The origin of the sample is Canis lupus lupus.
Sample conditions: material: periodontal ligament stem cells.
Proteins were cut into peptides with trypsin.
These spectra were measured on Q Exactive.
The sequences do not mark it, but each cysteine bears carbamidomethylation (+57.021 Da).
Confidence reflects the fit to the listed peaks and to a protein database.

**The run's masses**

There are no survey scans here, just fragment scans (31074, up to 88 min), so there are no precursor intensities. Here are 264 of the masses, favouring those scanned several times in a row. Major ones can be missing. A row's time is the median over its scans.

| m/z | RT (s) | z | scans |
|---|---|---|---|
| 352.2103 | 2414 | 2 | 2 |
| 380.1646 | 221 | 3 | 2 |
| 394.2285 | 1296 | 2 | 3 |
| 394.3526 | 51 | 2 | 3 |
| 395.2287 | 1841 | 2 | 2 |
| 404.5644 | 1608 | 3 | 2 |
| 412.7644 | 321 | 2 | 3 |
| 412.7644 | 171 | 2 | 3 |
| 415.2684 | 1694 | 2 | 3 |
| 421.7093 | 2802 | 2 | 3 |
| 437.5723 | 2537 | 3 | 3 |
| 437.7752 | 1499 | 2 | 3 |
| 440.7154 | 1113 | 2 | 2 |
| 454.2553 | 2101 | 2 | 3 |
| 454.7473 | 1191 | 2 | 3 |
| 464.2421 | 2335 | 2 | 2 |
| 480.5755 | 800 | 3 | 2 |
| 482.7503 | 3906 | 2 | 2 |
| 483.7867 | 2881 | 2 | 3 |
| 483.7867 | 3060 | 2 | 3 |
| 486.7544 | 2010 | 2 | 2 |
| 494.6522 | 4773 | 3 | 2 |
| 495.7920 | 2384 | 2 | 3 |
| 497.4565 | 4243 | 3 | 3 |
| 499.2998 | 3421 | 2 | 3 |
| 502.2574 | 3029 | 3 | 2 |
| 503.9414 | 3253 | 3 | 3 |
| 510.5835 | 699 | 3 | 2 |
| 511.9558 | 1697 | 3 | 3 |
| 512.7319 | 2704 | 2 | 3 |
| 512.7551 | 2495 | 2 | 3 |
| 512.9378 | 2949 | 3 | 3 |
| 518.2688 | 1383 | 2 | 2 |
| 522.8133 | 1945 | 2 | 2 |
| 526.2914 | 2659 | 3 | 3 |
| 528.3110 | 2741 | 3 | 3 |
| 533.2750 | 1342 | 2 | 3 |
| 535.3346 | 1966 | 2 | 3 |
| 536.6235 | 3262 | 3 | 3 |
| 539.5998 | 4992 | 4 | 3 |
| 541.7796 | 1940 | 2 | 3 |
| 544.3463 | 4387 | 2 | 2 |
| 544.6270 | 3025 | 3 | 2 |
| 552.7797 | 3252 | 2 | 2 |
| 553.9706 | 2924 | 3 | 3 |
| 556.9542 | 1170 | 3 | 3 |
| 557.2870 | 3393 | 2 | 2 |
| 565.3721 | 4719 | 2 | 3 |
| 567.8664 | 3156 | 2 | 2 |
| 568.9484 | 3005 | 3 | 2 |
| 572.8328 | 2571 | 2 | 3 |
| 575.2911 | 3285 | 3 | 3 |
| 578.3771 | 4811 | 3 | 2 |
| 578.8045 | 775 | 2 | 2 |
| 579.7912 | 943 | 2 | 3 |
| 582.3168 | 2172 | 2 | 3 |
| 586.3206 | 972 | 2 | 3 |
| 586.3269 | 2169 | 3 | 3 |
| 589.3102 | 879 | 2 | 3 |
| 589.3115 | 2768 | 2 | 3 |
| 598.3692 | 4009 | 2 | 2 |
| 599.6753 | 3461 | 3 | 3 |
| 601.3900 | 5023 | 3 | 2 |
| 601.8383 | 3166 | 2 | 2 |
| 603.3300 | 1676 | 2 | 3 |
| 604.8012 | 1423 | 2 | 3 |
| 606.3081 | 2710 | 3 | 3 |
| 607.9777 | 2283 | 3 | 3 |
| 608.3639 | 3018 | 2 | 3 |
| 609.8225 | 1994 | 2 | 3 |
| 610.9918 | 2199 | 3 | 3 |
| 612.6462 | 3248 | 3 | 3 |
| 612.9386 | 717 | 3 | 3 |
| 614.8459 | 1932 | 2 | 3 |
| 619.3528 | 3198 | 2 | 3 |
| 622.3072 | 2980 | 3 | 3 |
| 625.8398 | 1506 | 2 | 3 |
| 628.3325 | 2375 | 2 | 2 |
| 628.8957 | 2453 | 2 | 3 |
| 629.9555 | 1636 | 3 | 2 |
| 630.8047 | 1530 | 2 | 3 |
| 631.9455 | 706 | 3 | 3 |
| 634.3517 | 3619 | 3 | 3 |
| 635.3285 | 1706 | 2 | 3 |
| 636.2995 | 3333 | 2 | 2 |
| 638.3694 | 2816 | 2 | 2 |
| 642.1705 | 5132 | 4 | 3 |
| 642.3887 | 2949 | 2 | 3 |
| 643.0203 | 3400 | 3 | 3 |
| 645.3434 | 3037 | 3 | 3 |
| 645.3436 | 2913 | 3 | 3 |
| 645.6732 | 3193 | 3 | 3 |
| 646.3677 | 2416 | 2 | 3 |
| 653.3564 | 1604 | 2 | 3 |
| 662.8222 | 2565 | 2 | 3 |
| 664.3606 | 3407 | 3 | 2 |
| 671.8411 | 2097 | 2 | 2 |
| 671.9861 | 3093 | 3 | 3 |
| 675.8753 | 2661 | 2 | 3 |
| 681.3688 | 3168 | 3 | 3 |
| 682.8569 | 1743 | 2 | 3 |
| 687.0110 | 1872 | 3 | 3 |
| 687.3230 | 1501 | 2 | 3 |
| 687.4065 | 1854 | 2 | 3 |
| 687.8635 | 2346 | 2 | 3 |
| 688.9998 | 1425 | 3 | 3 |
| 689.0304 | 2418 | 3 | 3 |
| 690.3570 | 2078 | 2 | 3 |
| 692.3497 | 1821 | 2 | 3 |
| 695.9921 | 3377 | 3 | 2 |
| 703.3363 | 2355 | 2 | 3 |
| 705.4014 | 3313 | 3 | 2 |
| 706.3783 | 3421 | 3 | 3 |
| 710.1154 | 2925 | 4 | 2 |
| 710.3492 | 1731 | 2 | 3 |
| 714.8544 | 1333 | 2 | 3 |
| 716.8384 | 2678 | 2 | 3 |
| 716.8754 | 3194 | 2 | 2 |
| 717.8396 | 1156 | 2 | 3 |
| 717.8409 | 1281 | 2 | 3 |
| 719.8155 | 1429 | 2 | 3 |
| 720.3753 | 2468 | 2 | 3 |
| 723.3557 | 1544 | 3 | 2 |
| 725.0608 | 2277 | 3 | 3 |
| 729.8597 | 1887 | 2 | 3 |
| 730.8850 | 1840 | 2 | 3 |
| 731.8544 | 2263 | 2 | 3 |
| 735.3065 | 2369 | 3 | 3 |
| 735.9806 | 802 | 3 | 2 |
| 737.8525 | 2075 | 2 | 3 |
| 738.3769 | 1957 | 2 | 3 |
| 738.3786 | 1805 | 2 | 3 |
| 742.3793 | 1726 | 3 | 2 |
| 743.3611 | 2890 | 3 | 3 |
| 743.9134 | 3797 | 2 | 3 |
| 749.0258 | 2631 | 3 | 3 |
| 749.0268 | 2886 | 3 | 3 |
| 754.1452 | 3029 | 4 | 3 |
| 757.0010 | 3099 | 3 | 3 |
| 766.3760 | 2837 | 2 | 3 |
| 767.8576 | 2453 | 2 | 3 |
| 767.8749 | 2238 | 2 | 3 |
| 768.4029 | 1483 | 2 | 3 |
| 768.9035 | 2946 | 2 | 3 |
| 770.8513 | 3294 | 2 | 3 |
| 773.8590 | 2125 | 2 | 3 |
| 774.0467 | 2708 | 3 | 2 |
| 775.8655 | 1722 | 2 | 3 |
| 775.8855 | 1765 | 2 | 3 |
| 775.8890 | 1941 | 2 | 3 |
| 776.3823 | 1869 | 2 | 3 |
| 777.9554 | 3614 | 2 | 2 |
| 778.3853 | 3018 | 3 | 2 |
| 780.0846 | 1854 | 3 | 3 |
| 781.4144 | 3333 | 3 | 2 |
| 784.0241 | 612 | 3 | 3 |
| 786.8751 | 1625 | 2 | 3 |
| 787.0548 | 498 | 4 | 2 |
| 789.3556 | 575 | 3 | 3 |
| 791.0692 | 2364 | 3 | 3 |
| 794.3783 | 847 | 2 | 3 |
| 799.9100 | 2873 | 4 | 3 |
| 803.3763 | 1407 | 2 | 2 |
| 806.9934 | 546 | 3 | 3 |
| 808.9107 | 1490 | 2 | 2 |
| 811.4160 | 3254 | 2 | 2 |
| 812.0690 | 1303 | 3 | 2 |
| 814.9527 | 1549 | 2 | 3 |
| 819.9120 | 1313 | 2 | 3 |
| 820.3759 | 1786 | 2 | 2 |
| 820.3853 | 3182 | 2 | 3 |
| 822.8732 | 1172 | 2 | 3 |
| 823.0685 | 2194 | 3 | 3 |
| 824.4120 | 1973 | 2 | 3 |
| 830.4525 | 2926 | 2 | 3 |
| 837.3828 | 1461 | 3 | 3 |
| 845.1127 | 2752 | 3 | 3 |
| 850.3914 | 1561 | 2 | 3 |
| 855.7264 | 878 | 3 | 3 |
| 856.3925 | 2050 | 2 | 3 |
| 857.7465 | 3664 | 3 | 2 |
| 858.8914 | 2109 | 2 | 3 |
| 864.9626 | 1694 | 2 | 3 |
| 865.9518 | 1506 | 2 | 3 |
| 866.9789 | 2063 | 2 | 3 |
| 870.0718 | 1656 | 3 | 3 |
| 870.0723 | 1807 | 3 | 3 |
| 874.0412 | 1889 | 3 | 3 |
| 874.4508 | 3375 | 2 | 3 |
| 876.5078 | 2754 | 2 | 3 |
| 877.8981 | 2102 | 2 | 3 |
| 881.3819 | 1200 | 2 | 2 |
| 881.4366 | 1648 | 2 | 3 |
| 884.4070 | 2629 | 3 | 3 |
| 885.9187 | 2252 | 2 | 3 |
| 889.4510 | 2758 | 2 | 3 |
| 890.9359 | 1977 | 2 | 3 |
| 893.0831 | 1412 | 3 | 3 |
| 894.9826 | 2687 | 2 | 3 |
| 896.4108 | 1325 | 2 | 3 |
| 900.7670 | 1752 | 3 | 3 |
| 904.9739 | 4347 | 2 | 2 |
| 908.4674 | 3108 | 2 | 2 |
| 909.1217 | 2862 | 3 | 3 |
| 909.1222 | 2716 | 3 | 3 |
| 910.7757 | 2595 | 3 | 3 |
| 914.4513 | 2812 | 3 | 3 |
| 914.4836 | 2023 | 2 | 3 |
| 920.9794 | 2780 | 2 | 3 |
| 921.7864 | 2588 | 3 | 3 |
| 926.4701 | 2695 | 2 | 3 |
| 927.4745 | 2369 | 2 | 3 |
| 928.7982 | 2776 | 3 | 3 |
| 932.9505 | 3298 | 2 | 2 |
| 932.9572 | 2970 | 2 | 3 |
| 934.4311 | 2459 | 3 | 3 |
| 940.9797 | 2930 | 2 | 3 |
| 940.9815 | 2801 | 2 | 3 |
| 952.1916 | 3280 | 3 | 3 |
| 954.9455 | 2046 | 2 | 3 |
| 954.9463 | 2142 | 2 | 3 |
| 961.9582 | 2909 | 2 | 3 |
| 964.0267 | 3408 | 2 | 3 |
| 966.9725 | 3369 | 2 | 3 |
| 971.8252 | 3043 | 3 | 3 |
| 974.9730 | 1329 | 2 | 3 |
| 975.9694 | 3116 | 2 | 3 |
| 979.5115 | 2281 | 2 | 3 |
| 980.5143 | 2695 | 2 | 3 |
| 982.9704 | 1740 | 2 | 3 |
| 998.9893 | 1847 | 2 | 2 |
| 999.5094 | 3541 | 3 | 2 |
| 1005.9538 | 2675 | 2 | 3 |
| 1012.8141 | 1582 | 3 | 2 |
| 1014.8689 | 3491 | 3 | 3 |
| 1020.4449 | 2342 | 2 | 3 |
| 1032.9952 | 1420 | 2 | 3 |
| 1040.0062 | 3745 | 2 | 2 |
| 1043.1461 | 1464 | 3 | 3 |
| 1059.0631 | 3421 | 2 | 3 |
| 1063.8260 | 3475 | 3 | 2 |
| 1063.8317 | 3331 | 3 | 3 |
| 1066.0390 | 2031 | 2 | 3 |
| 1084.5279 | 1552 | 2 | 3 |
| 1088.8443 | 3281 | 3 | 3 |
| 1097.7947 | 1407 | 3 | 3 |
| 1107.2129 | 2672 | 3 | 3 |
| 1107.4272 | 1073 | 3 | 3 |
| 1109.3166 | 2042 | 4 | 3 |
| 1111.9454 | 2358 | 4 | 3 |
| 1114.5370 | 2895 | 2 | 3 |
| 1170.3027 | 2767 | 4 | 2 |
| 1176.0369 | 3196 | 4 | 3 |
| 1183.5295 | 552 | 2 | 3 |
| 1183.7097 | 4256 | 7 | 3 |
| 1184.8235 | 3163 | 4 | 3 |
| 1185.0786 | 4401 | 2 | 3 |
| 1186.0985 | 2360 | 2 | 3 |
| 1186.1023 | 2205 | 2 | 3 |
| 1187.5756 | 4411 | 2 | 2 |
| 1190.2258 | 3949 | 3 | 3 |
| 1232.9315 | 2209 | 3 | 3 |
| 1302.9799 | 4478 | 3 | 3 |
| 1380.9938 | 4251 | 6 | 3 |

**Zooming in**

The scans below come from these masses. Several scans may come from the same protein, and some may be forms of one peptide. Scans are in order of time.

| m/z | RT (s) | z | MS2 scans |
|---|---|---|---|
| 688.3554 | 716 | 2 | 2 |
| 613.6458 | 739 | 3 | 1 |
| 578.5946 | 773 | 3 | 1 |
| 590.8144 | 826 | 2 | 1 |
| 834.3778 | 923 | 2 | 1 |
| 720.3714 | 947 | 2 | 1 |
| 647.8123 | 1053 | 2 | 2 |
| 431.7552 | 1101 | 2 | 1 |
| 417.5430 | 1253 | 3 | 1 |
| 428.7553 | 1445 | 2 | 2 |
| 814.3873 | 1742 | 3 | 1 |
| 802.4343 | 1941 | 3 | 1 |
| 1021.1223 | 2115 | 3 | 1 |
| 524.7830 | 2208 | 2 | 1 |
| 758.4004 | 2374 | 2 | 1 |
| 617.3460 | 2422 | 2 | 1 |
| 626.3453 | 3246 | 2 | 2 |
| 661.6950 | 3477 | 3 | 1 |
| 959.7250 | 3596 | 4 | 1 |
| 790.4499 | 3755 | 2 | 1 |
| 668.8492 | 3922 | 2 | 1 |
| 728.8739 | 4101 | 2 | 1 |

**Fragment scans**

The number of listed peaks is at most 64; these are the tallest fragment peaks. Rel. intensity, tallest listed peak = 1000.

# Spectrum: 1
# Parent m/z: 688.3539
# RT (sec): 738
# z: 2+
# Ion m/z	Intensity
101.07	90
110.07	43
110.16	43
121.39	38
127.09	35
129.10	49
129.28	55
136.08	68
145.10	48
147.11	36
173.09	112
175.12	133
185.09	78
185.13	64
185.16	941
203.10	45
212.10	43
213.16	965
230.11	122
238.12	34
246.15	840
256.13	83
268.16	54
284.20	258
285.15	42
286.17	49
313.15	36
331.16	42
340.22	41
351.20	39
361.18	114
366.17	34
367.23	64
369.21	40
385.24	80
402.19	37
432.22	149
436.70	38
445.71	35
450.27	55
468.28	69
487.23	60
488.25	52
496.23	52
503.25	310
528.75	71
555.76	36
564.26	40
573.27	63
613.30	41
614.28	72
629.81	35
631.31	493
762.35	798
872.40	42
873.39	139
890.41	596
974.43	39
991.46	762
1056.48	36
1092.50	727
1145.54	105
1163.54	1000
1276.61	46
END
Rank 1: VLATTQMQAADAR (confidence 0.99)
Source protein: Aminopeptidase N (ANPEP, P79143)
Fragment matches:
175.12	y(1) +R
246.15	y(2) +A
361.18	y(3) +D
432.22	y(4) +A
503.25	y(5) +A
631.31	y(6) +Q
762.35	y(7) +M
890.41	y(8) +Q
445.71	y(8)++
991.46	y(9) +T
496.23	y(9)++
1092.50	y(10) +T
1163.54	y(11) +A
213.16	b(2) +VL
284.20	b(3) +A
385.24	b(4) +T
613.30	y(6)-H2O
872.40	y(8)-H2O
873.39	y(8)-NH3
436.70	y(8)-H2O++
974.43	y(9)-NH3
487.23	y(9)-H2O++
1145.54	y(11)-H2O
573.27	y(11)-H2O++
629.81	y(12)-H2O++
367.23	b(4)-H2O
468.28	b(5)-H2O
185.16	a(2)
145.10	internal AT-CO
173.09	internal AT
185.09	internal TT-H2O
185.13	internal LA
203.10	internal TT
212.10	internal TQ-H2O
230.11	internal TQ
268.16	internal LAT-H2O
286.17	internal LAT
313.15	internal TTQ-H2O
331.16	internal TTQ
402.19	internal ATTQ
101.07	imm Q

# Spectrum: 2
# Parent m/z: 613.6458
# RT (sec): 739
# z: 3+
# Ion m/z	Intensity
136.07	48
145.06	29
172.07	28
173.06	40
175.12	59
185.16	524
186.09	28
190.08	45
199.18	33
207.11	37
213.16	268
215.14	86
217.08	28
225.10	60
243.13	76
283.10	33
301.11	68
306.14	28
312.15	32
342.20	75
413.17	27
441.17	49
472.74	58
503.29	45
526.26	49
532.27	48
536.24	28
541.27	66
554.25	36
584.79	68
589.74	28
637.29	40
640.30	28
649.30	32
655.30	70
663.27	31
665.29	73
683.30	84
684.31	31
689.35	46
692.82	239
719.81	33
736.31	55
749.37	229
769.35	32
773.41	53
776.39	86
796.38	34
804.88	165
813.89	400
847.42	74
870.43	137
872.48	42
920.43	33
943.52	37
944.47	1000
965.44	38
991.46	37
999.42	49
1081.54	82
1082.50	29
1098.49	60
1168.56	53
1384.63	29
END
Rank 1: VLELSESHPASGEQTVR (confidence 0.99)
Source protein: Platelet-derived growth factor receptor beta (PDGFRB, Q6QNF3)
Fragment matches:
175.12	y(1) +R
503.29	y(4) +QTV
689.35	y(6) +GE
776.39	y(7) +S
847.42	y(8) +A
944.47	y(9) +P
472.74	y(9)++
1081.54	y(10) +H
541.27	y(10)++
1168.56	y(11) +S
584.79	y(11)++
649.30	y(12)++ +E
1384.63	y(13) +S
692.82	y(13)++
749.37	y(14)++ +L
813.89	y(15)++ +E
870.43	y(16)++ +L
213.16	b(2) +VL
342.20	b(3) +E
532.27	b(10)++
640.30	y(12)-H2O++
684.31	y(13)-NH3++
804.88	y(15)-H2O++
185.16	a(2)
145.06	internal SG
215.14	internal LE-CO
217.08	internal SE
225.10	internal SH
243.13	internal LE
441.17	internal SESH

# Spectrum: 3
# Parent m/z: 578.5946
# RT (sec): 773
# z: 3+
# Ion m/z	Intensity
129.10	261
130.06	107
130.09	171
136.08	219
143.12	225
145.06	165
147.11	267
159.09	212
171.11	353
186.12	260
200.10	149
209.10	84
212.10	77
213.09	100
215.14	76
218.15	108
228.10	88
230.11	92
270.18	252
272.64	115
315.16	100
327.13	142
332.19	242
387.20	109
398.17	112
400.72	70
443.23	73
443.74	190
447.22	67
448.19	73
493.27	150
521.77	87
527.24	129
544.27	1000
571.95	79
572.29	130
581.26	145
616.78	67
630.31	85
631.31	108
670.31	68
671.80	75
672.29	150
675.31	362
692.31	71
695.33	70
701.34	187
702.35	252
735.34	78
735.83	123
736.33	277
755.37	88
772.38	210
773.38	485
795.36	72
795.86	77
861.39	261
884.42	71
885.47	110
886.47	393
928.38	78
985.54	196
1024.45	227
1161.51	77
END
Rank 1: SGTQQAHYWMPDNAK (confidence 0.99)
Source protein: Aminopeptidase N (ANPEP, P79143)
Fragment matches:
147.11	y(1) +K
218.15	y(2) +A
332.19	y(3) +N
447.22	y(4) +D
544.27	y(5) +P
272.64	y(5)++
675.31	y(6) +M
861.39	y(7) +W
1024.45	y(8) +Y
1161.51	y(9) +H
581.26	y(9)++
616.78	y(10)++ +A
795.36	y(13)++ +TQQ
145.06	b(2) +SG
129.10	y(1)-H2O
130.09	y(1)-NH3
315.16	y(3)-NH3
527.24	y(5)-NH3
671.80	y(11)-H2O++
672.29	y(11)-NH3++
735.83	y(12)-H2O++
736.33	y(12)-NH3++
228.10	b(3)-H2O
692.31	b(7)-H2O
200.10	internal QA
209.10	internal AH
212.10	internal TQ-H2O
213.09	internal PD
230.11	internal TQ
327.13	internal PDN
398.17	internal PDNA
136.08	imm Y
159.09	imm W
795.86	y(13)++ iso1

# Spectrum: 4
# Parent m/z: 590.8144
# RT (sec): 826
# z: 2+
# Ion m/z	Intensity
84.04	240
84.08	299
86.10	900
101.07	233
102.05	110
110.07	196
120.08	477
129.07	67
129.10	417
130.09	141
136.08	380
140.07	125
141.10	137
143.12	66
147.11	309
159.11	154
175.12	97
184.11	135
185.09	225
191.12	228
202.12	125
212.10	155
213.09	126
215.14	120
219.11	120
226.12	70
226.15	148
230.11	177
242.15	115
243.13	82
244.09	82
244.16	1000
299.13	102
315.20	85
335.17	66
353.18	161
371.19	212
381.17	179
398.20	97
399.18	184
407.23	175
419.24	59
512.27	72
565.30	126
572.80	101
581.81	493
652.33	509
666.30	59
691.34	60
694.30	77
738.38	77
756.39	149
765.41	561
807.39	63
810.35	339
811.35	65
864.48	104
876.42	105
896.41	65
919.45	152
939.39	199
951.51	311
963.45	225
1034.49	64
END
Rank 1: QTSVLSSAYPK (confidence 0.99)
Source protein: Torsin-1A-interacting protein 1 (TOR1AIP1, A0A8I3MKN8)
Fragment matches:
147.11	y(1) +K
244.16	y(2) +P
407.23	y(3) +Y
565.30	y(5) +SA
652.33	y(6) +S
765.41	y(7) +L
864.48	y(8) +V
951.51	y(9) +S
230.11	b(2) +QT
129.10	y(1)-H2O
130.09	y(1)-NH3
226.15	y(2)-H2O
212.10	b(2)-H2O
213.09	b(2)-NH3
299.13	b(3)-H2O
398.20	b(4)-H2O
399.18	b(4)-NH3
512.27	b(5)-NH3
756.39	b(8)-H2O
919.45	b(9)-H2O
101.07	a(1)
202.12	a(2)
581.81	p-H2O++
84.04	imm Q-NH3
84.08	imm K-NH3
86.10	imm L/I
136.08	imm Y

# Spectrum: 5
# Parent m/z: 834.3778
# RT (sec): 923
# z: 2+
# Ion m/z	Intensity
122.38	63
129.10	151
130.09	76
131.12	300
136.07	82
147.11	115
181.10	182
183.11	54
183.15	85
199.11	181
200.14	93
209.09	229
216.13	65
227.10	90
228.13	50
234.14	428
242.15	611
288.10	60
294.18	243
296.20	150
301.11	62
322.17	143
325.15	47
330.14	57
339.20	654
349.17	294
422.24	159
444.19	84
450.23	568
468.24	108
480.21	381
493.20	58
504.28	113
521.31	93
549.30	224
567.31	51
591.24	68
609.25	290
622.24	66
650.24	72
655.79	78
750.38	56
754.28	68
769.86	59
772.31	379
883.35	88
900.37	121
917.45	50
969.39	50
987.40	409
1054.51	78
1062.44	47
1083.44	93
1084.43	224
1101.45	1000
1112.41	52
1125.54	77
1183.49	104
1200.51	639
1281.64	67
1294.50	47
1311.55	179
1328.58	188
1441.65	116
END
Rank 1: EPLQVNSQYEMDSK (confidence 0.90)
Source protein: Aminopeptidase N (ANPEP, P79143)
Fragment matches:
147.11	y(1) +K
234.14	y(2) +S
349.17	y(3) +D
480.21	y(4) +M
609.25	y(5) +E
772.31	y(6) +Y
900.37	y(7) +Q
987.40	y(8) +S
1101.45	y(9) +N
1200.51	y(10) +V
1328.58	y(11) +Q
1441.65	y(12) +L
769.86	y(13)++ +P
227.10	b(2) +EP
468.24	b(4) +LQ
567.31	b(5) +V
129.10	y(1)-H2O
130.09	y(1)-NH3
216.13	y(2)-H2O
591.24	y(5)-H2O
883.35	y(7)-NH3
969.39	y(8)-H2O
1083.44	y(9)-H2O
1084.43	y(9)-NH3
1183.49	y(10)-NH3
1311.55	y(11)-NH3
655.79	y(11)-H2O++
209.09	b(2)-H2O
322.17	b(3)-H2O
450.23	b(4)-H2O
549.30	b(5)-H2O
750.38	b(7)-H2O
199.11	a(2)
200.14	internal QV-CO
228.13	internal QV
242.15	internal LQ
330.14	internal NSQ
339.20	internal PLQ
493.20	internal NSQY
136.07	imm Y

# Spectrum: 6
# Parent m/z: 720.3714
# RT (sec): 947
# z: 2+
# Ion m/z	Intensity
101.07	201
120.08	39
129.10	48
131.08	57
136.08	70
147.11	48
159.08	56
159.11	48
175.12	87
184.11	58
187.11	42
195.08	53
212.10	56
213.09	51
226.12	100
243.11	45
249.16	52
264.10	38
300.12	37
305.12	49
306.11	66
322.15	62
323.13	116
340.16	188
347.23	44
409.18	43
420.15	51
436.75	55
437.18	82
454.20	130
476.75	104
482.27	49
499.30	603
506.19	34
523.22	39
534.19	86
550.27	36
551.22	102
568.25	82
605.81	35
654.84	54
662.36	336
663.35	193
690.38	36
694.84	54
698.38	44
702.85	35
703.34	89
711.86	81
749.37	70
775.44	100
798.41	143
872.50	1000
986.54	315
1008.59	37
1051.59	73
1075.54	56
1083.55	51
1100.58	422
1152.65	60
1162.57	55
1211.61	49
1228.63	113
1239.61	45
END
Rank 1: NPQNNPIYPNLR (confidence 0.99)
Source protein: Aminopeptidase N (ANPEP, P79143)
Fragment matches:
175.12	y(1) +R
499.30	y(4) +PNL
662.36	y(5) +Y
775.44	y(6) +I
872.50	y(7) +P
436.75	y(7)++
986.54	y(8) +N
1100.58	y(9) +N
1228.63	y(10) +Q
663.35	y(11)++ +P
212.10	b(2) +NP
340.16	b(3) +Q
454.20	b(4) +N
568.25	b(5) +N
482.27	y(4)-NH3
1083.55	y(9)-NH3
1211.61	y(10)-NH3
654.84	y(11)-NH3++
195.08	b(2)-NH3
322.15	b(3)-H2O
323.13	b(3)-NH3
437.18	b(4)-NH3
551.22	b(5)-NH3
184.11	a(2)
711.86	p-NH3++
243.11	internal QN
698.38	internal PIYPNL
136.08	imm Y

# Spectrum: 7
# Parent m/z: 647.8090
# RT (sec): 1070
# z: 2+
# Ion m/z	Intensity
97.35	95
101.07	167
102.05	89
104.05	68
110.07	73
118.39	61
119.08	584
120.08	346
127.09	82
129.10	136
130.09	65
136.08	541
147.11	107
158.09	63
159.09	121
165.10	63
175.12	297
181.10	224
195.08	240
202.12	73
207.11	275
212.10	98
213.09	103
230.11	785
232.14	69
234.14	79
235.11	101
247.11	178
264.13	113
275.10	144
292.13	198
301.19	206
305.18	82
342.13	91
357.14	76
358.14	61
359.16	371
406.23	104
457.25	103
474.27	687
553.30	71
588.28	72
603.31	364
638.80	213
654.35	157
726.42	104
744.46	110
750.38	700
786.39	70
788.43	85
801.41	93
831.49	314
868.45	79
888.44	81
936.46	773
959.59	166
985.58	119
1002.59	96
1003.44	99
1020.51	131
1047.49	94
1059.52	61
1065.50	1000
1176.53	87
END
Rank 1: TQEWFEPTTR (confidence 0.99)
Source protein: Torsin-1A-interacting protein 1 (TOR1AIP1, A0A8I3MKN8)
Fragment matches:
175.12	y(1) +R
474.27	y(4) +PTT
603.31	y(5) +E
750.38	y(6) +F
936.46	y(7) +W
1065.50	y(8) +E
230.11	b(2) +TQ
359.16	b(3) +E
158.09	y(1)-NH3
1047.49	y(8)-H2O
1176.53	y(9)-NH3
588.28	y(9)-H2O++
212.10	b(2)-H2O
213.09	b(2)-NH3
342.13	b(3)-NH3
202.12	a(2)
638.80	p-H2O++
101.07	imm Q
102.05	imm E
120.08	imm F
159.09	imm W

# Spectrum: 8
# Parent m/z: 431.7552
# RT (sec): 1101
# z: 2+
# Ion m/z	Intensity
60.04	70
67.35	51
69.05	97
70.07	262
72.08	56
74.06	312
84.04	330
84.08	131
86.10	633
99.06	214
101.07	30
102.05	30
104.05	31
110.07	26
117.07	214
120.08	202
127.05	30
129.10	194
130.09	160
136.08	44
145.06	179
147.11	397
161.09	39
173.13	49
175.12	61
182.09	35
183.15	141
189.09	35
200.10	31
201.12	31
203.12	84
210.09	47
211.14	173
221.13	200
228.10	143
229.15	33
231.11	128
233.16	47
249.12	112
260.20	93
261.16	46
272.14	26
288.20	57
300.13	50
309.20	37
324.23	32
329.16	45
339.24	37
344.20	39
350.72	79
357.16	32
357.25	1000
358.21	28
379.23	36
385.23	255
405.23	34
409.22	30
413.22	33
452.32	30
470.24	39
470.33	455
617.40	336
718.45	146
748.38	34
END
Rank 1: GSTFLPLK (confidence 0.99)
Source protein: Platelet-derived growth factor receptor beta (PDGFRB, Q6QNF3)
Fragment matches:
147.11	y(1) +K
260.20	y(2) +L
357.25	y(3) +P
470.33	y(4) +L
617.40	y(5) +F
309.20	y(5)++
718.45	y(6) +T
145.06	b(2) +GS
129.10	y(1)-H2O
130.09	y(1)-NH3
339.24	y(3)-H2O
452.32	y(4)-H2O
350.72	y(6)-H2O++
127.05	b(2)-H2O
228.10	b(3)-H2O
117.07	a(2)
161.09	internal ST-CO
183.15	internal LP-CO
189.09	internal ST
211.14	internal LP
221.13	internal TF-CO
231.11	internal TF-H2O
233.16	internal FL-CO
249.12	internal TF
261.16	internal FL
324.23	internal LPL
358.21	internal FLP
60.04	imm S
70.07	imm P
74.06	imm T
84.08	imm K-NH3
86.10	imm L/I
120.08	imm F

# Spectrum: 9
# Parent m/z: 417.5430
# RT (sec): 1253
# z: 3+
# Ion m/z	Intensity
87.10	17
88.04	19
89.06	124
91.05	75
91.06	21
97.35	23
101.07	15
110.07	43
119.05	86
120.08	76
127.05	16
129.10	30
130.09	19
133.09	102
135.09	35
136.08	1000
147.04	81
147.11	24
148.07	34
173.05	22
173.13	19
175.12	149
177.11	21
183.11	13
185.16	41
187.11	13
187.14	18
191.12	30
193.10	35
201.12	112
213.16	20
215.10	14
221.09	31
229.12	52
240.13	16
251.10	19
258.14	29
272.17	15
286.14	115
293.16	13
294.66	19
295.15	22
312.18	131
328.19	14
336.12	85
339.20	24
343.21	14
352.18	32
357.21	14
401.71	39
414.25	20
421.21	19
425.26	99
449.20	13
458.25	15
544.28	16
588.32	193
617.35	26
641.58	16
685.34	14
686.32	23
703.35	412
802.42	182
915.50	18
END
Rank 1: YGDLVDYLHR (confidence 0.99)
Source protein: Platelet-derived growth factor receptor beta (PDGFRB, Q6QNF3)
Fragment matches:
175.12	y(1) +R
312.18	y(2) +H
425.26	y(3) +L
588.32	y(4) +Y
294.66	y(4)++
703.35	y(5) +D
352.18	y(5)++
802.42	y(6) +V
401.71	y(6)++
915.50	y(7) +L
458.25	y(7)++
544.28	y(9)++ +GD
221.09	b(2) +YG
336.12	b(3) +D
449.20	b(4) +L
295.15	y(2)-NH3
685.34	y(5)-H2O
686.32	y(5)-NH3
193.10	a(2)
421.21	a(4)
173.05	internal GD
185.16	internal LV-CO
187.11	internal VD-CO
201.12	internal DL-CO
213.16	internal LV
215.10	internal VD
229.12	internal DL
286.14	internal GDL
328.19	internal DLV
88.04	imm D
110.07	imm H
136.08	imm Y

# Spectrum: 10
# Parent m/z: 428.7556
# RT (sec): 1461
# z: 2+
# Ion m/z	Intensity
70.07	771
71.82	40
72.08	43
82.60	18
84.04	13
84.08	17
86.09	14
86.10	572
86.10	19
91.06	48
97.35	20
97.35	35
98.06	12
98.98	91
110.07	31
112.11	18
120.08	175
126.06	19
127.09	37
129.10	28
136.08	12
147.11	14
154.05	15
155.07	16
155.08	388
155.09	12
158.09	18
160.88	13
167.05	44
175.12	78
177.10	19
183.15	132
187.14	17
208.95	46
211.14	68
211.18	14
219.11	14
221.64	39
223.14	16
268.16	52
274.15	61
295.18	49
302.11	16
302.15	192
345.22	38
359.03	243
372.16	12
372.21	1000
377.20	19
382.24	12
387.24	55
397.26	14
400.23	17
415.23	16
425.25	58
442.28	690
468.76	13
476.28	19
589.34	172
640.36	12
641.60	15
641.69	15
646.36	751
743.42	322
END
Rank 1: LPGFPGLR (confidence 0.99)
Source protein: Platelet-derived growth factor receptor beta (PDGFRB, Q6QNF3)
Fragment matches:
175.12	y(1) +R
345.22	y(3) +GL
442.28	y(4) +P
221.64	y(4)++
589.34	y(5) +F
295.18	y(5)++
646.36	y(6) +G
743.42	y(7) +P
372.21	y(7)++
211.14	b(2) +LP
268.16	b(3) +G
415.23	b(4) +F
158.09	y(1)-NH3
425.25	y(4)-NH3
183.15	a(2)
387.24	a(4)
127.09	internal PG-CO
155.08	internal PG
302.15	internal PGF
70.07	imm P
86.10	imm L/I
120.08	imm F

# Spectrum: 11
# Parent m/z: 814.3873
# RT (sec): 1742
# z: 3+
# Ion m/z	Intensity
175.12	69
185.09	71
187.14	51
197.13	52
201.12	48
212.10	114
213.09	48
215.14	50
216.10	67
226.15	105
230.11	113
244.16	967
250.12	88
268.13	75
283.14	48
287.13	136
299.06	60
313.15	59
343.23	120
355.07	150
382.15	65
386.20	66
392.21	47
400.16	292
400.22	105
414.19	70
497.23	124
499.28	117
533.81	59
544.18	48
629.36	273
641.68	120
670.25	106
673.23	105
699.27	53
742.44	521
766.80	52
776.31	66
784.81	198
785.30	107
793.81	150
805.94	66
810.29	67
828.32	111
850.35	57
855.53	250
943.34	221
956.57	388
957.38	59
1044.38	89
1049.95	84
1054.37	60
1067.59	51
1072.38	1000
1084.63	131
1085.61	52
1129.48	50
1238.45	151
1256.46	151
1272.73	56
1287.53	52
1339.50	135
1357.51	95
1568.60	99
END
Rank 1: DFHPSDEDEPSTQTILSQAVPK (confidence 0.99)
Source protein: Torsin-1A-interacting protein 1 (TOR1AIP1, A0A8I3MKN8)
Fragment matches:
244.16	y(2) +PK
343.23	y(3) +V
629.36	y(6) +SQA
742.44	y(7) +L
855.53	y(8) +I
956.57	y(9) +T
1084.63	y(10) +Q
400.16	b(3) +DFH
699.27	b(6) +PSD
828.32	b(7) +E
943.34	b(8) +D
1072.38	b(9) +E
1256.46	b(11) +PS
1357.51	b(12) +T
793.81	b(14)++ +QT
850.35	b(15)++ +I
1049.95	b(19)++
226.15	y(2)-H2O
1067.59	y(10)-NH3
533.81	y(10)-H2O++
382.15	b(3)-H2O
1054.37	b(9)-H2O
1238.45	b(11)-H2O
1339.50	b(12)-H2O
670.25	b(12)-H2O++
1568.60	b(14)-H2O
784.81	b(14)-H2O++
785.30	b(14)-NH3++
1044.38	a(9)
185.09	internal PS
187.14	internal TI-CO
197.13	internal VP
201.12	internal LS
212.10	internal TQ-H2O
215.14	internal TI
216.10	internal SQ
230.11	internal TQ
287.13	internal SQA
386.20	internal SQAV
400.22	internal LSQA
414.19	internal PSTQ
544.18	internal PSDED
673.23	internal PSDEDE

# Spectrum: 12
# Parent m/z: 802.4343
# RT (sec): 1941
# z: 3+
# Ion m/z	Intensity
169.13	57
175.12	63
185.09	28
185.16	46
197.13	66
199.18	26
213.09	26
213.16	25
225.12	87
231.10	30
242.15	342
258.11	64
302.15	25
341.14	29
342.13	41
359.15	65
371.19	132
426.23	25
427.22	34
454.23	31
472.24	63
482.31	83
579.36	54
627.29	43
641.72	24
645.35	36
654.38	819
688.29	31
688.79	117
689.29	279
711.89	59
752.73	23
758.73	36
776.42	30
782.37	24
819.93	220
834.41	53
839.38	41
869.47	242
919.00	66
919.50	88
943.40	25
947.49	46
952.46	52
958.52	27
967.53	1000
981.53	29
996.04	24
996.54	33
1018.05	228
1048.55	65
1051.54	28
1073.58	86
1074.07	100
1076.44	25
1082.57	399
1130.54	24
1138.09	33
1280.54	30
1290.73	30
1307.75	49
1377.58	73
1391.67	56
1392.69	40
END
Rank 1: IQETPVVSEDPVISLCRPPLR (confidence 0.99)
Source protein: Torsin-1A-interacting protein 1 (TOR1AIP1, A0A8I3MKN8)
Fragment matches:
175.12	y(1) +R
482.31	y(4) +PPL
1307.75	y(11)
654.38	y(11)++
711.89	y(12)++ +D
776.42	y(13)++ +E
819.93	y(14)++ +S
869.47	y(15)++ +V
919.00	y(16)++ +V
967.53	y(17)++ +P
1018.05	y(18)++ +T
1082.57	y(19)++ +E
242.15	b(2) +IQ
371.19	b(3) +E
472.24	b(4) +T
981.53	y(8)-NH3
1290.73	y(11)-NH3
958.52	y(17)-H2O++
1074.07	y(19)-NH3++
1138.09	y(20)-NH3++
225.12	b(2)-NH3
454.23	b(4)-H2O
169.13	internal PV-CO
185.09	internal DP-CO
185.16	internal VI-CO
197.13	internal PV
213.09	internal DP
213.16	internal VI
231.10	internal ET
258.11	internal QE
341.14	internal QET-H2O
342.13	internal EDP
359.15	internal QET
427.22	internal ETPV
627.29	internal PVVSED
919.50	y(16)++ iso1

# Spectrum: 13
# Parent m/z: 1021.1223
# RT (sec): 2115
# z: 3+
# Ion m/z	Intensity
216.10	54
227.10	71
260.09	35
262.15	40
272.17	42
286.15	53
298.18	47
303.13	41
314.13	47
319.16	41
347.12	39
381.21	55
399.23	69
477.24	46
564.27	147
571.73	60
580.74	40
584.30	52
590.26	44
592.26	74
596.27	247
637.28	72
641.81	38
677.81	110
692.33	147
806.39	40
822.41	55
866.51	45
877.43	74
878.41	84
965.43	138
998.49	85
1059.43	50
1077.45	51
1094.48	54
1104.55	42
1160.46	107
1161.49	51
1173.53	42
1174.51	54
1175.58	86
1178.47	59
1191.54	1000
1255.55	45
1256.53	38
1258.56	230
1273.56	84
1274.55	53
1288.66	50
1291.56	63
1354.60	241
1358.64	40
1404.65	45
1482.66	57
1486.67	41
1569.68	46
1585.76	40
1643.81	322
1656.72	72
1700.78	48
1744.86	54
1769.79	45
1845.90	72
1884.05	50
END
Rank 1: SGDSLDSADQTTILSSQYPESWQSSQSR via the M+1 peak (confidence 0.90)
Source protein: Torsin-1A-interacting protein 1 (TOR1AIP1, A0A8I3MKN8)
Fragment matches:
262.15	y(2) +SR
477.24	y(4) +SQ
564.27	y(5) +S
692.33	y(6) +Q
878.41	y(7) +W
965.43	y(8) +S
1094.48	y(9) +E
1191.54	y(10) +P
596.27	y(10)++
1354.60	y(11) +Y
677.81	y(11)++
1482.66	y(12) +Q
1569.68	y(13) +S
1656.72	y(14) +S
1769.79	y(15) +L
260.09	b(3) +SGD
347.12	b(4) +S
1178.47	b(12)
1291.56	b(13) +I
1404.65	b(14) +L
1173.53	y(10)-H2O
1174.51	y(10)-NH3
1059.43	b(11)-H2O
1160.46	b(12)-H2O
1273.56	b(13)-H2O
1274.55	b(13)-NH3
216.10	internal SQ
227.10	internal PE
303.13	internal SSQ
314.13	internal PES

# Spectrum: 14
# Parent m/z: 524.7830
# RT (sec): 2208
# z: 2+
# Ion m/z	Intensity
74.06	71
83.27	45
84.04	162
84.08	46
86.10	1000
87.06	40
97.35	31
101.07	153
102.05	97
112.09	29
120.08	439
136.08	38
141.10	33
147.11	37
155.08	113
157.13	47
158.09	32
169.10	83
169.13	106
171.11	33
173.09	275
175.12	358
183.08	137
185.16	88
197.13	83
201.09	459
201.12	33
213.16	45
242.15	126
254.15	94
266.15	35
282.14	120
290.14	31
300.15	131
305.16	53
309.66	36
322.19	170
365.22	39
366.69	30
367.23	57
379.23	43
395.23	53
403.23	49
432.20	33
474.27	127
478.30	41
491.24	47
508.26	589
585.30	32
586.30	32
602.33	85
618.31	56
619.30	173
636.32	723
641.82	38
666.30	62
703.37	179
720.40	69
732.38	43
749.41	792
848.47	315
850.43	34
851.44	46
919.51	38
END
Rank 1: EAVLQWFR (confidence 0.99)
Source protein: Aminopeptidase N (ANPEP, P79143)
Fragment matches:
175.12	y(1) +R
322.19	y(2) +F
508.26	y(3) +W
636.32	y(4) +Q
749.41	y(5) +L
848.47	y(6) +V
919.51	y(7) +A
201.09	b(2) +EA
300.15	b(3) +V
158.09	y(1)-NH3
305.16	y(2)-NH3
491.24	y(3)-NH3
618.31	y(4)-H2O
619.30	y(4)-NH3
732.38	y(5)-NH3
366.69	y(5)-NH3++
183.08	b(2)-H2O
282.14	b(3)-H2O
395.23	b(4)-H2O
102.05	a(1)
173.09	a(2)
171.11	internal AV
185.16	internal VL-CO
213.16	internal VL
242.15	internal LQ
84.04	imm E-H2O
86.10	imm L/I
101.07	imm Q
112.09	imm R-NH3
120.08	imm F
Probably co-isolated: VPPAINQFTQALDR, charge 3, m/z 523.95; its peaks: b(2) 197.13, y(2) 290.14, b(4) 365.22, y(3) 403.23, y(4) 474.27, b(5) 478.30, y(5) 602.33, y(6) 703.37, b(7) 720.40, y(7) 850.43

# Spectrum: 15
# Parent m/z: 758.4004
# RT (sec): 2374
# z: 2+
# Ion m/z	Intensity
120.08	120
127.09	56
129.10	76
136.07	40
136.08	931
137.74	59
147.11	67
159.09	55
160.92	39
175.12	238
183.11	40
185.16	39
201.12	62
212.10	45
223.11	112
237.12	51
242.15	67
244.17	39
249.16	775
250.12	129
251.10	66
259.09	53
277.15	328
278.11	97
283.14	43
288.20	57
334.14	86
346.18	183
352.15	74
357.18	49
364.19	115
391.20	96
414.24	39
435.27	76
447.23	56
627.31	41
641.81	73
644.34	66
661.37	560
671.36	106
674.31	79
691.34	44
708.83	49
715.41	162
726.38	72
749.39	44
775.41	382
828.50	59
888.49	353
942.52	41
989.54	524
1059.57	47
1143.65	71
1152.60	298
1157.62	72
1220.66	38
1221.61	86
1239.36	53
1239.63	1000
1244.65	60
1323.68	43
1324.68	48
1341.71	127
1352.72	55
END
Rank 1: YLSYTLNPEFIR (confidence 0.90)
Source protein: Aminopeptidase N (ANPEP, P79143)
Fragment matches:
175.12	y(1) +R
288.20	y(2) +I
435.27	y(3) +F
661.37	y(5) +PE
775.41	y(6) +N
888.49	y(7) +L
989.54	y(8) +T
1152.60	y(9) +Y
1239.63	y(10) +S
1352.72	y(11) +L
277.15	b(2) +YL
364.19	b(3) +S
644.34	y(5)-NH3
1221.61	y(10)-H2O
346.18	b(3)-H2O
249.16	a(2)
749.39	p-H2O++
183.11	internal LS-H2O
201.12	internal LS
212.10	internal NP
223.11	internal SY-CO
251.10	internal SY
334.14	internal SYT-H2O
352.15	internal SYT
120.08	imm F
136.08	imm Y

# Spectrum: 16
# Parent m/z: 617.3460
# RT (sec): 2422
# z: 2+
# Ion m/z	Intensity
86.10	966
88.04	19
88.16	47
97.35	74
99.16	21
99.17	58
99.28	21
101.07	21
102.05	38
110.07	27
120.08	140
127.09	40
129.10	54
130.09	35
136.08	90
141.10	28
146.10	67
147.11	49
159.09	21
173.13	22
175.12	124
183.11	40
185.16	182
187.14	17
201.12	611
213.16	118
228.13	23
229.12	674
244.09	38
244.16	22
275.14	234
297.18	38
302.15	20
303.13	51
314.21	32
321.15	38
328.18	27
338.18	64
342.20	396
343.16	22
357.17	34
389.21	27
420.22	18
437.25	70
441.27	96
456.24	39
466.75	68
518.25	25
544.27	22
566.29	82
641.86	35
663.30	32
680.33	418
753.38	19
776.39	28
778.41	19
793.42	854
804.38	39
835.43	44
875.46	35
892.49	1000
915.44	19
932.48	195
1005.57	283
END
Rank 1: DLIVLNEVYR (confidence 0.99)
Source protein: Aminopeptidase N (ANPEP, P79143)
Fragment matches:
175.12	y(1) +R
338.18	y(2) +Y
437.25	y(3) +V
566.29	y(4) +E
680.33	y(5) +N
793.42	y(6) +L
892.49	y(7) +V
1005.57	y(8) +I
229.12	b(2) +DL
342.20	b(3) +I
441.27	b(4) +V
321.15	y(2)-NH3
420.22	y(3)-NH3
663.30	y(5)-NH3
776.39	y(6)-NH3
875.46	y(7)-NH3
88.04	a(1)
201.12	a(2)
314.21	a(3)
185.16	internal IV-CO
213.16	internal IV
228.13	internal LN
244.09	internal NE
343.16	internal NEV
357.17	internal LNE
456.24	internal VLNE
86.10	imm L/I
102.05	imm E
136.08	imm Y

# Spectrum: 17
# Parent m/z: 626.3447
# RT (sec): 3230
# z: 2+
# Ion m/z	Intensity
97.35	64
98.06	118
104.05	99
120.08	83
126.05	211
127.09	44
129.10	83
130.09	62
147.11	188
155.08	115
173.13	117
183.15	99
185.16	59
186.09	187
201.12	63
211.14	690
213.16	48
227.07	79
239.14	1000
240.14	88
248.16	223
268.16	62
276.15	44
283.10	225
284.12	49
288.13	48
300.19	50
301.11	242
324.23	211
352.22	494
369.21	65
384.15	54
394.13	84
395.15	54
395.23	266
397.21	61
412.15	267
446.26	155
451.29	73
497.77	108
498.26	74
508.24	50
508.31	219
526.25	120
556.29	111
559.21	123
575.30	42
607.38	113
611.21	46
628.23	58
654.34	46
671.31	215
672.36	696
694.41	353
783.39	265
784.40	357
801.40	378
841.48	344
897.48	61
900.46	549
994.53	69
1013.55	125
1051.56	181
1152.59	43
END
Rank 1: VTGPILDFFSR (confidence 0.90)
Source protein: Aminopeptidase N (ANPEP, P79143)
Fragment matches:
556.29	y(4)
671.31	y(5) +D
784.40	y(6) +L
897.48	y(7) +I
994.53	y(8) +P
497.77	y(8)++
1051.56	y(9) +G
1152.59	y(10) +T
201.12	b(2) +VT
240.14	b(3)-H2O
173.13	a(2)
120.08	imm F

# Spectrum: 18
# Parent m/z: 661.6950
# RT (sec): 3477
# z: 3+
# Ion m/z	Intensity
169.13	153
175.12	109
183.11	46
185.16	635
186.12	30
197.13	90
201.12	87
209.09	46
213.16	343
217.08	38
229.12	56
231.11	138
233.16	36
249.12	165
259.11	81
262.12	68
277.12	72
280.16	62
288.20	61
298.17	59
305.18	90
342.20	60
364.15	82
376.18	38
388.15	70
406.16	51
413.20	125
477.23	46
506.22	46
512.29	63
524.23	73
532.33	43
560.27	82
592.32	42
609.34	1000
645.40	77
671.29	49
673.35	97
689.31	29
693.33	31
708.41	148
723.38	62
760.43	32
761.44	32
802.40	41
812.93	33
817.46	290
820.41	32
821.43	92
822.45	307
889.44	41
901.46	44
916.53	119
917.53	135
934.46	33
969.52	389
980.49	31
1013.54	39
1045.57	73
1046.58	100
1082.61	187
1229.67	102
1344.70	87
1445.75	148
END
Rank 1: LVEPVTDFLFNVPSHIR (confidence 0.99)
Source protein: Platelet-derived growth factor receptor beta (PDGFRB, Q6QNF3)
Fragment matches:
175.12	y(1) +R
288.20	y(2) +I
512.29	y(4) +SH
609.34	y(5) +P
305.18	y(5)++
708.41	y(6) +V
822.45	y(7) +N
969.52	y(8) +F
1082.61	y(9) +L
1229.67	y(10) +F
1344.70	y(11) +D
1445.75	y(12) +T
723.38	y(12)++
821.43	y(14)++ +PV
213.16	b(2) +LV
342.20	b(3) +E
901.46	b(8)
592.32	y(5)-NH3
812.93	y(14)-NH3++
185.16	a(2)
169.13	internal PV-CO
183.11	internal VT-H2O
197.13	internal PV
201.12	internal VT
217.08	internal TD
229.12	internal VE
262.12	internal FN
280.16	internal PVT-H2O
298.17	internal PVT
364.15	internal TDF
376.18	internal DFL
413.20	internal PVTD
477.23	internal TDFL
560.27	internal PVTDF
673.35	internal PVTDFL

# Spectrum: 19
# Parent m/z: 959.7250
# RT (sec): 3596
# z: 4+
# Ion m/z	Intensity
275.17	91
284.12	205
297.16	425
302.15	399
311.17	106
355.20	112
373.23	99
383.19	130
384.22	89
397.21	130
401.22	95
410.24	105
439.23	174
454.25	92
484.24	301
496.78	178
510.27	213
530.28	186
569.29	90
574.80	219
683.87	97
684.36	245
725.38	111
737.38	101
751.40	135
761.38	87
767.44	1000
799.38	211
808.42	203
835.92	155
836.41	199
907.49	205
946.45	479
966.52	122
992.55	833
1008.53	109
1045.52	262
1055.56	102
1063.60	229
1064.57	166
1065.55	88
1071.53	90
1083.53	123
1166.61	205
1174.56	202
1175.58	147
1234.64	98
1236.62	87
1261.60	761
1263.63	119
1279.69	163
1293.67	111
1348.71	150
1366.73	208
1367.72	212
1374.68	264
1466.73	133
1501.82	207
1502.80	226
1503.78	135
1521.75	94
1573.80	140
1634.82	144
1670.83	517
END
Rank 1: VMAVDALASSHPLSSPASEVNTPAQISEVFDSISYSK via the M+1 peak (confidence 0.85); alternatively anything else (confidence 0.15)
Source protein: Aminopeptidase N (ANPEP, P79143)
Fragment matches:
397.21	y(3) +YSK
484.24	y(4) +S
684.36	y(6) +SI
799.38	y(7) +D
946.45	y(8) +F
1045.52	y(9) +V
1174.56	y(10) +E
1261.60	y(11) +S
1374.68	y(12) +I
1670.83	y(15) +PAQ
835.92	y(15)++
1083.53	y(31)+++
302.15	b(3) +VMA
401.22	b(4) +V
1466.73	b(15)
1634.82	b(17) +PA
373.23	a(4)
297.16	internal PAQ
410.24	internal PAQI
836.41	y(15)++ iso1

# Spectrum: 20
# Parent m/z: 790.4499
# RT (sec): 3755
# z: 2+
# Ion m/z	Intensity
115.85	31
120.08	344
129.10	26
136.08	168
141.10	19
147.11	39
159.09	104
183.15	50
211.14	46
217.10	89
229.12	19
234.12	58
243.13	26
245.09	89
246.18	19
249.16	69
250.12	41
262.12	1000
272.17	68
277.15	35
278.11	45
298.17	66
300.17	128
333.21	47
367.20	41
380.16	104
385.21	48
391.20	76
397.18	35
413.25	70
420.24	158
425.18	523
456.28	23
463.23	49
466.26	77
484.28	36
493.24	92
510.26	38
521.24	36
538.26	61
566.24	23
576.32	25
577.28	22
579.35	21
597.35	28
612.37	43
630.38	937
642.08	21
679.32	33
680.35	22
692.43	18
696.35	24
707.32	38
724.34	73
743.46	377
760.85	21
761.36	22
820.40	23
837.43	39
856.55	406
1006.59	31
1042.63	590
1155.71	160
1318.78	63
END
Rank 1: FNYLWIIPISSVK (confidence 0.99)
Source protein: Aminopeptidase N (ANPEP, P79143)
Fragment matches:
147.11	y(1) +K
246.18	y(2) +V
333.21	y(3) +S
420.24	y(4) +S
630.38	y(6) +PI
743.46	y(7) +I
856.55	y(8) +I
1042.63	y(9) +W
1155.71	y(10) +L
1318.78	y(11) +Y
262.12	b(2) +FN
425.18	b(3) +Y
538.26	b(4) +L
724.34	b(5) +W
837.43	b(6) +I
129.10	y(1)-H2O
612.37	y(6)-H2O
245.09	b(2)-NH3
521.24	b(4)-NH3
707.32	b(5)-NH3
820.40	b(6)-NH3
234.12	a(2)
397.18	a(3)
696.35	a(5)
183.15	internal IP-CO
211.14	internal IP
249.16	internal YL-CO
250.12	internal NY-CO
272.17	internal LW-CO
277.15	internal YL
278.11	internal NY
298.17	internal PIS
300.17	internal LW
385.21	internal PISS
391.20	internal NYL
413.25	internal LWI
463.23	internal YLW
484.28	internal PISSV
576.32	internal YLWI
577.28	internal NYLW
120.08	imm F
136.08	imm Y
159.09	imm W

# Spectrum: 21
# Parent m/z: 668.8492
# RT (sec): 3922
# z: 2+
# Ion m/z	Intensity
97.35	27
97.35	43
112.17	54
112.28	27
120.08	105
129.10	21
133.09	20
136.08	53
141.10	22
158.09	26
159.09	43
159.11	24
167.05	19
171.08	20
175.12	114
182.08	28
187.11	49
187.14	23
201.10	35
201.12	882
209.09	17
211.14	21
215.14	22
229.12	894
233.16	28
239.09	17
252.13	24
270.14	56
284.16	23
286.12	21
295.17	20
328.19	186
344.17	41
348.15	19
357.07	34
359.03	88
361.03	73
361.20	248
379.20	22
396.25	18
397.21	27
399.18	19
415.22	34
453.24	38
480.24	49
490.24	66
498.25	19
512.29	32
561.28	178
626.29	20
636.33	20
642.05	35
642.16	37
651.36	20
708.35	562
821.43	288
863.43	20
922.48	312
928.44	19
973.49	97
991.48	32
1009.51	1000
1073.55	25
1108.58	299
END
Rank 1: DLVSTLFAEWR (confidence 0.99)
Source protein: Aminopeptidase N (ANPEP, P79143)
Fragment matches:
175.12	y(1) +R
361.20	y(2) +W
490.24	y(3) +E
561.28	y(4) +A
708.35	y(5) +F
821.43	y(6) +L
922.48	y(7) +T
1009.51	y(8) +S
1108.58	y(9) +V
229.12	b(2) +DL
328.19	b(3) +V
415.22	b(4) +S
158.09	y(1)-NH3
344.17	y(2)-NH3
397.21	b(4)-H2O
498.25	b(5)-H2O
201.12	a(2)
159.11	internal VS-CO
187.11	internal VS
187.14	internal TL-CO
215.14	internal TL
348.15	internal FAE
120.08	imm F
159.09	imm W

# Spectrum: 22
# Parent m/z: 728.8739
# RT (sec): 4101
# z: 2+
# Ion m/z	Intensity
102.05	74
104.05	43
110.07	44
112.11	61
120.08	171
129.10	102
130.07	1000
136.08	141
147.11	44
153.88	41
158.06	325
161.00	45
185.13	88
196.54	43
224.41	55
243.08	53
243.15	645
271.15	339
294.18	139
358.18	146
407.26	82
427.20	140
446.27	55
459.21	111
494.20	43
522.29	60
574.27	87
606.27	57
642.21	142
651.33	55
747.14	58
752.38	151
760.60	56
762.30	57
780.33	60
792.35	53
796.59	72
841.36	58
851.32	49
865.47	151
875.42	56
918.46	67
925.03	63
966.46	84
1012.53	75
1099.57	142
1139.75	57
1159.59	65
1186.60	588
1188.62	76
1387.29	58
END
Rank 1: (+26)-MLSSFLTEDLFK (confidence 0.85); alternatively anything else (confidence 0.15)
Source protein: Aminopeptidase N (ANPEP, P79143)
Fragment matches:
147.11	y(1) +K
294.18	y(2) +F
407.26	y(3) +L
522.29	y(4) +D
651.33	y(5) +E
752.38	y(6) +T
865.47	y(7) +L
1012.53	y(8) +F
1099.57	y(9) +S
1186.60	y(10) +S
158.06	b(1) +(+26)-M
271.15	b(2) +L
358.18	b(3) +S
129.10	y(1)-H2O
427.20	b(4)-H2O
574.27	b(5)-H2O
130.07	a(1)
243.15	a(2)
459.21	internal LTED
102.05	imm E
104.05	imm M
120.08	imm F

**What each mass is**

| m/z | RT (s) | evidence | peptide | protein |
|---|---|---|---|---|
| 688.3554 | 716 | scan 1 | VLATTQMQAADAR | ANPEP |
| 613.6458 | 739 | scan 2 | VLELSESHPASGEQTVR | PDGFRB |
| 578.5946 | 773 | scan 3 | SGTQQAHYWMPDNAK | ANPEP |
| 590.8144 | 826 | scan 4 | QTSVLSSAYPK | TOR1AIP1 |
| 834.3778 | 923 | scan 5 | EPLQVNSQYEMDSK | ANPEP |
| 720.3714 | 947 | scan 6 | NPQNNPIYPNLR | ANPEP |
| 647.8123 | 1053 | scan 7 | TQEWFEPTTR | TOR1AIP1 |
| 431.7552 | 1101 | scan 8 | GSTFLPLK | PDGFRB |
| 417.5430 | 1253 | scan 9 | YGDLVDYLHR | PDGFRB |
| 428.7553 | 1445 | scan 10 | LPGFPGLR | PDGFRB |
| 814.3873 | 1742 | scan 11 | DFHPSDEDEPSTQTILSQAVPK | TOR1AIP1 |
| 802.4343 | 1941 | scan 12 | IQETPVVSEDPVISLCRPPLR | TOR1AIP1 |
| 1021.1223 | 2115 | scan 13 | SGDSLDSADQTTILSSQYPESWQSSQSR via the M+1 peak | TOR1AIP1 |
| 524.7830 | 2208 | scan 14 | EAVLQWFR | ANPEP |
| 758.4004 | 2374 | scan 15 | YLSYTLNPEFIR | ANPEP |
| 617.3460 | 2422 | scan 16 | DLIVLNEVYR | ANPEP |
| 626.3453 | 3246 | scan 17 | VTGPILDFFSR | ANPEP |
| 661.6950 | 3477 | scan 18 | LVEPVTDFLFNVPSHIR | PDGFRB |
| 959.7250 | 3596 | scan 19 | VMAVDALASSHPLSSPASEVNTPAQISEVFDSISYSK via the M+1 peak | ANPEP |
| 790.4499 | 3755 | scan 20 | FNYLWIIPISSVK | ANPEP |
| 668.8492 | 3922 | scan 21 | DLVSTLFAEWR | ANPEP |
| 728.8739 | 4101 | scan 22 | (+26)-MLSSFLTEDLFK | ANPEP |

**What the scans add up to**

- Scans 1, 3, 5, 6, 14, 15, 16, 17, 19, 20, 21 and 22: 12 peptides of Aminopeptidase N (ANPEP, P79143). These scans cover residues 174-187, 212-224, 326-336, 439-485, 492-503, 587-614, 778-788, 790-801, 852-863 and 964-971 of its 975 residues.
- Scans 2, 8, 9, 10 and 18: 5 peptides of Platelet-derived growth factor receptor beta (PDGFRB, Q6QNF3). These scans cover residues 257-273, 419-435, 686-695, 861-868 and 992-999 of its 1103 residues.
- Scans 4, 7, 11, 12 and 13: 5 peptides of Torsin-1A-interacting protein 1 (TOR1AIP1, A0A8I3MKN8). These scans cover residues 155-176, 182-202, 257-284, 292-302 and 304-313 of its 615 residues.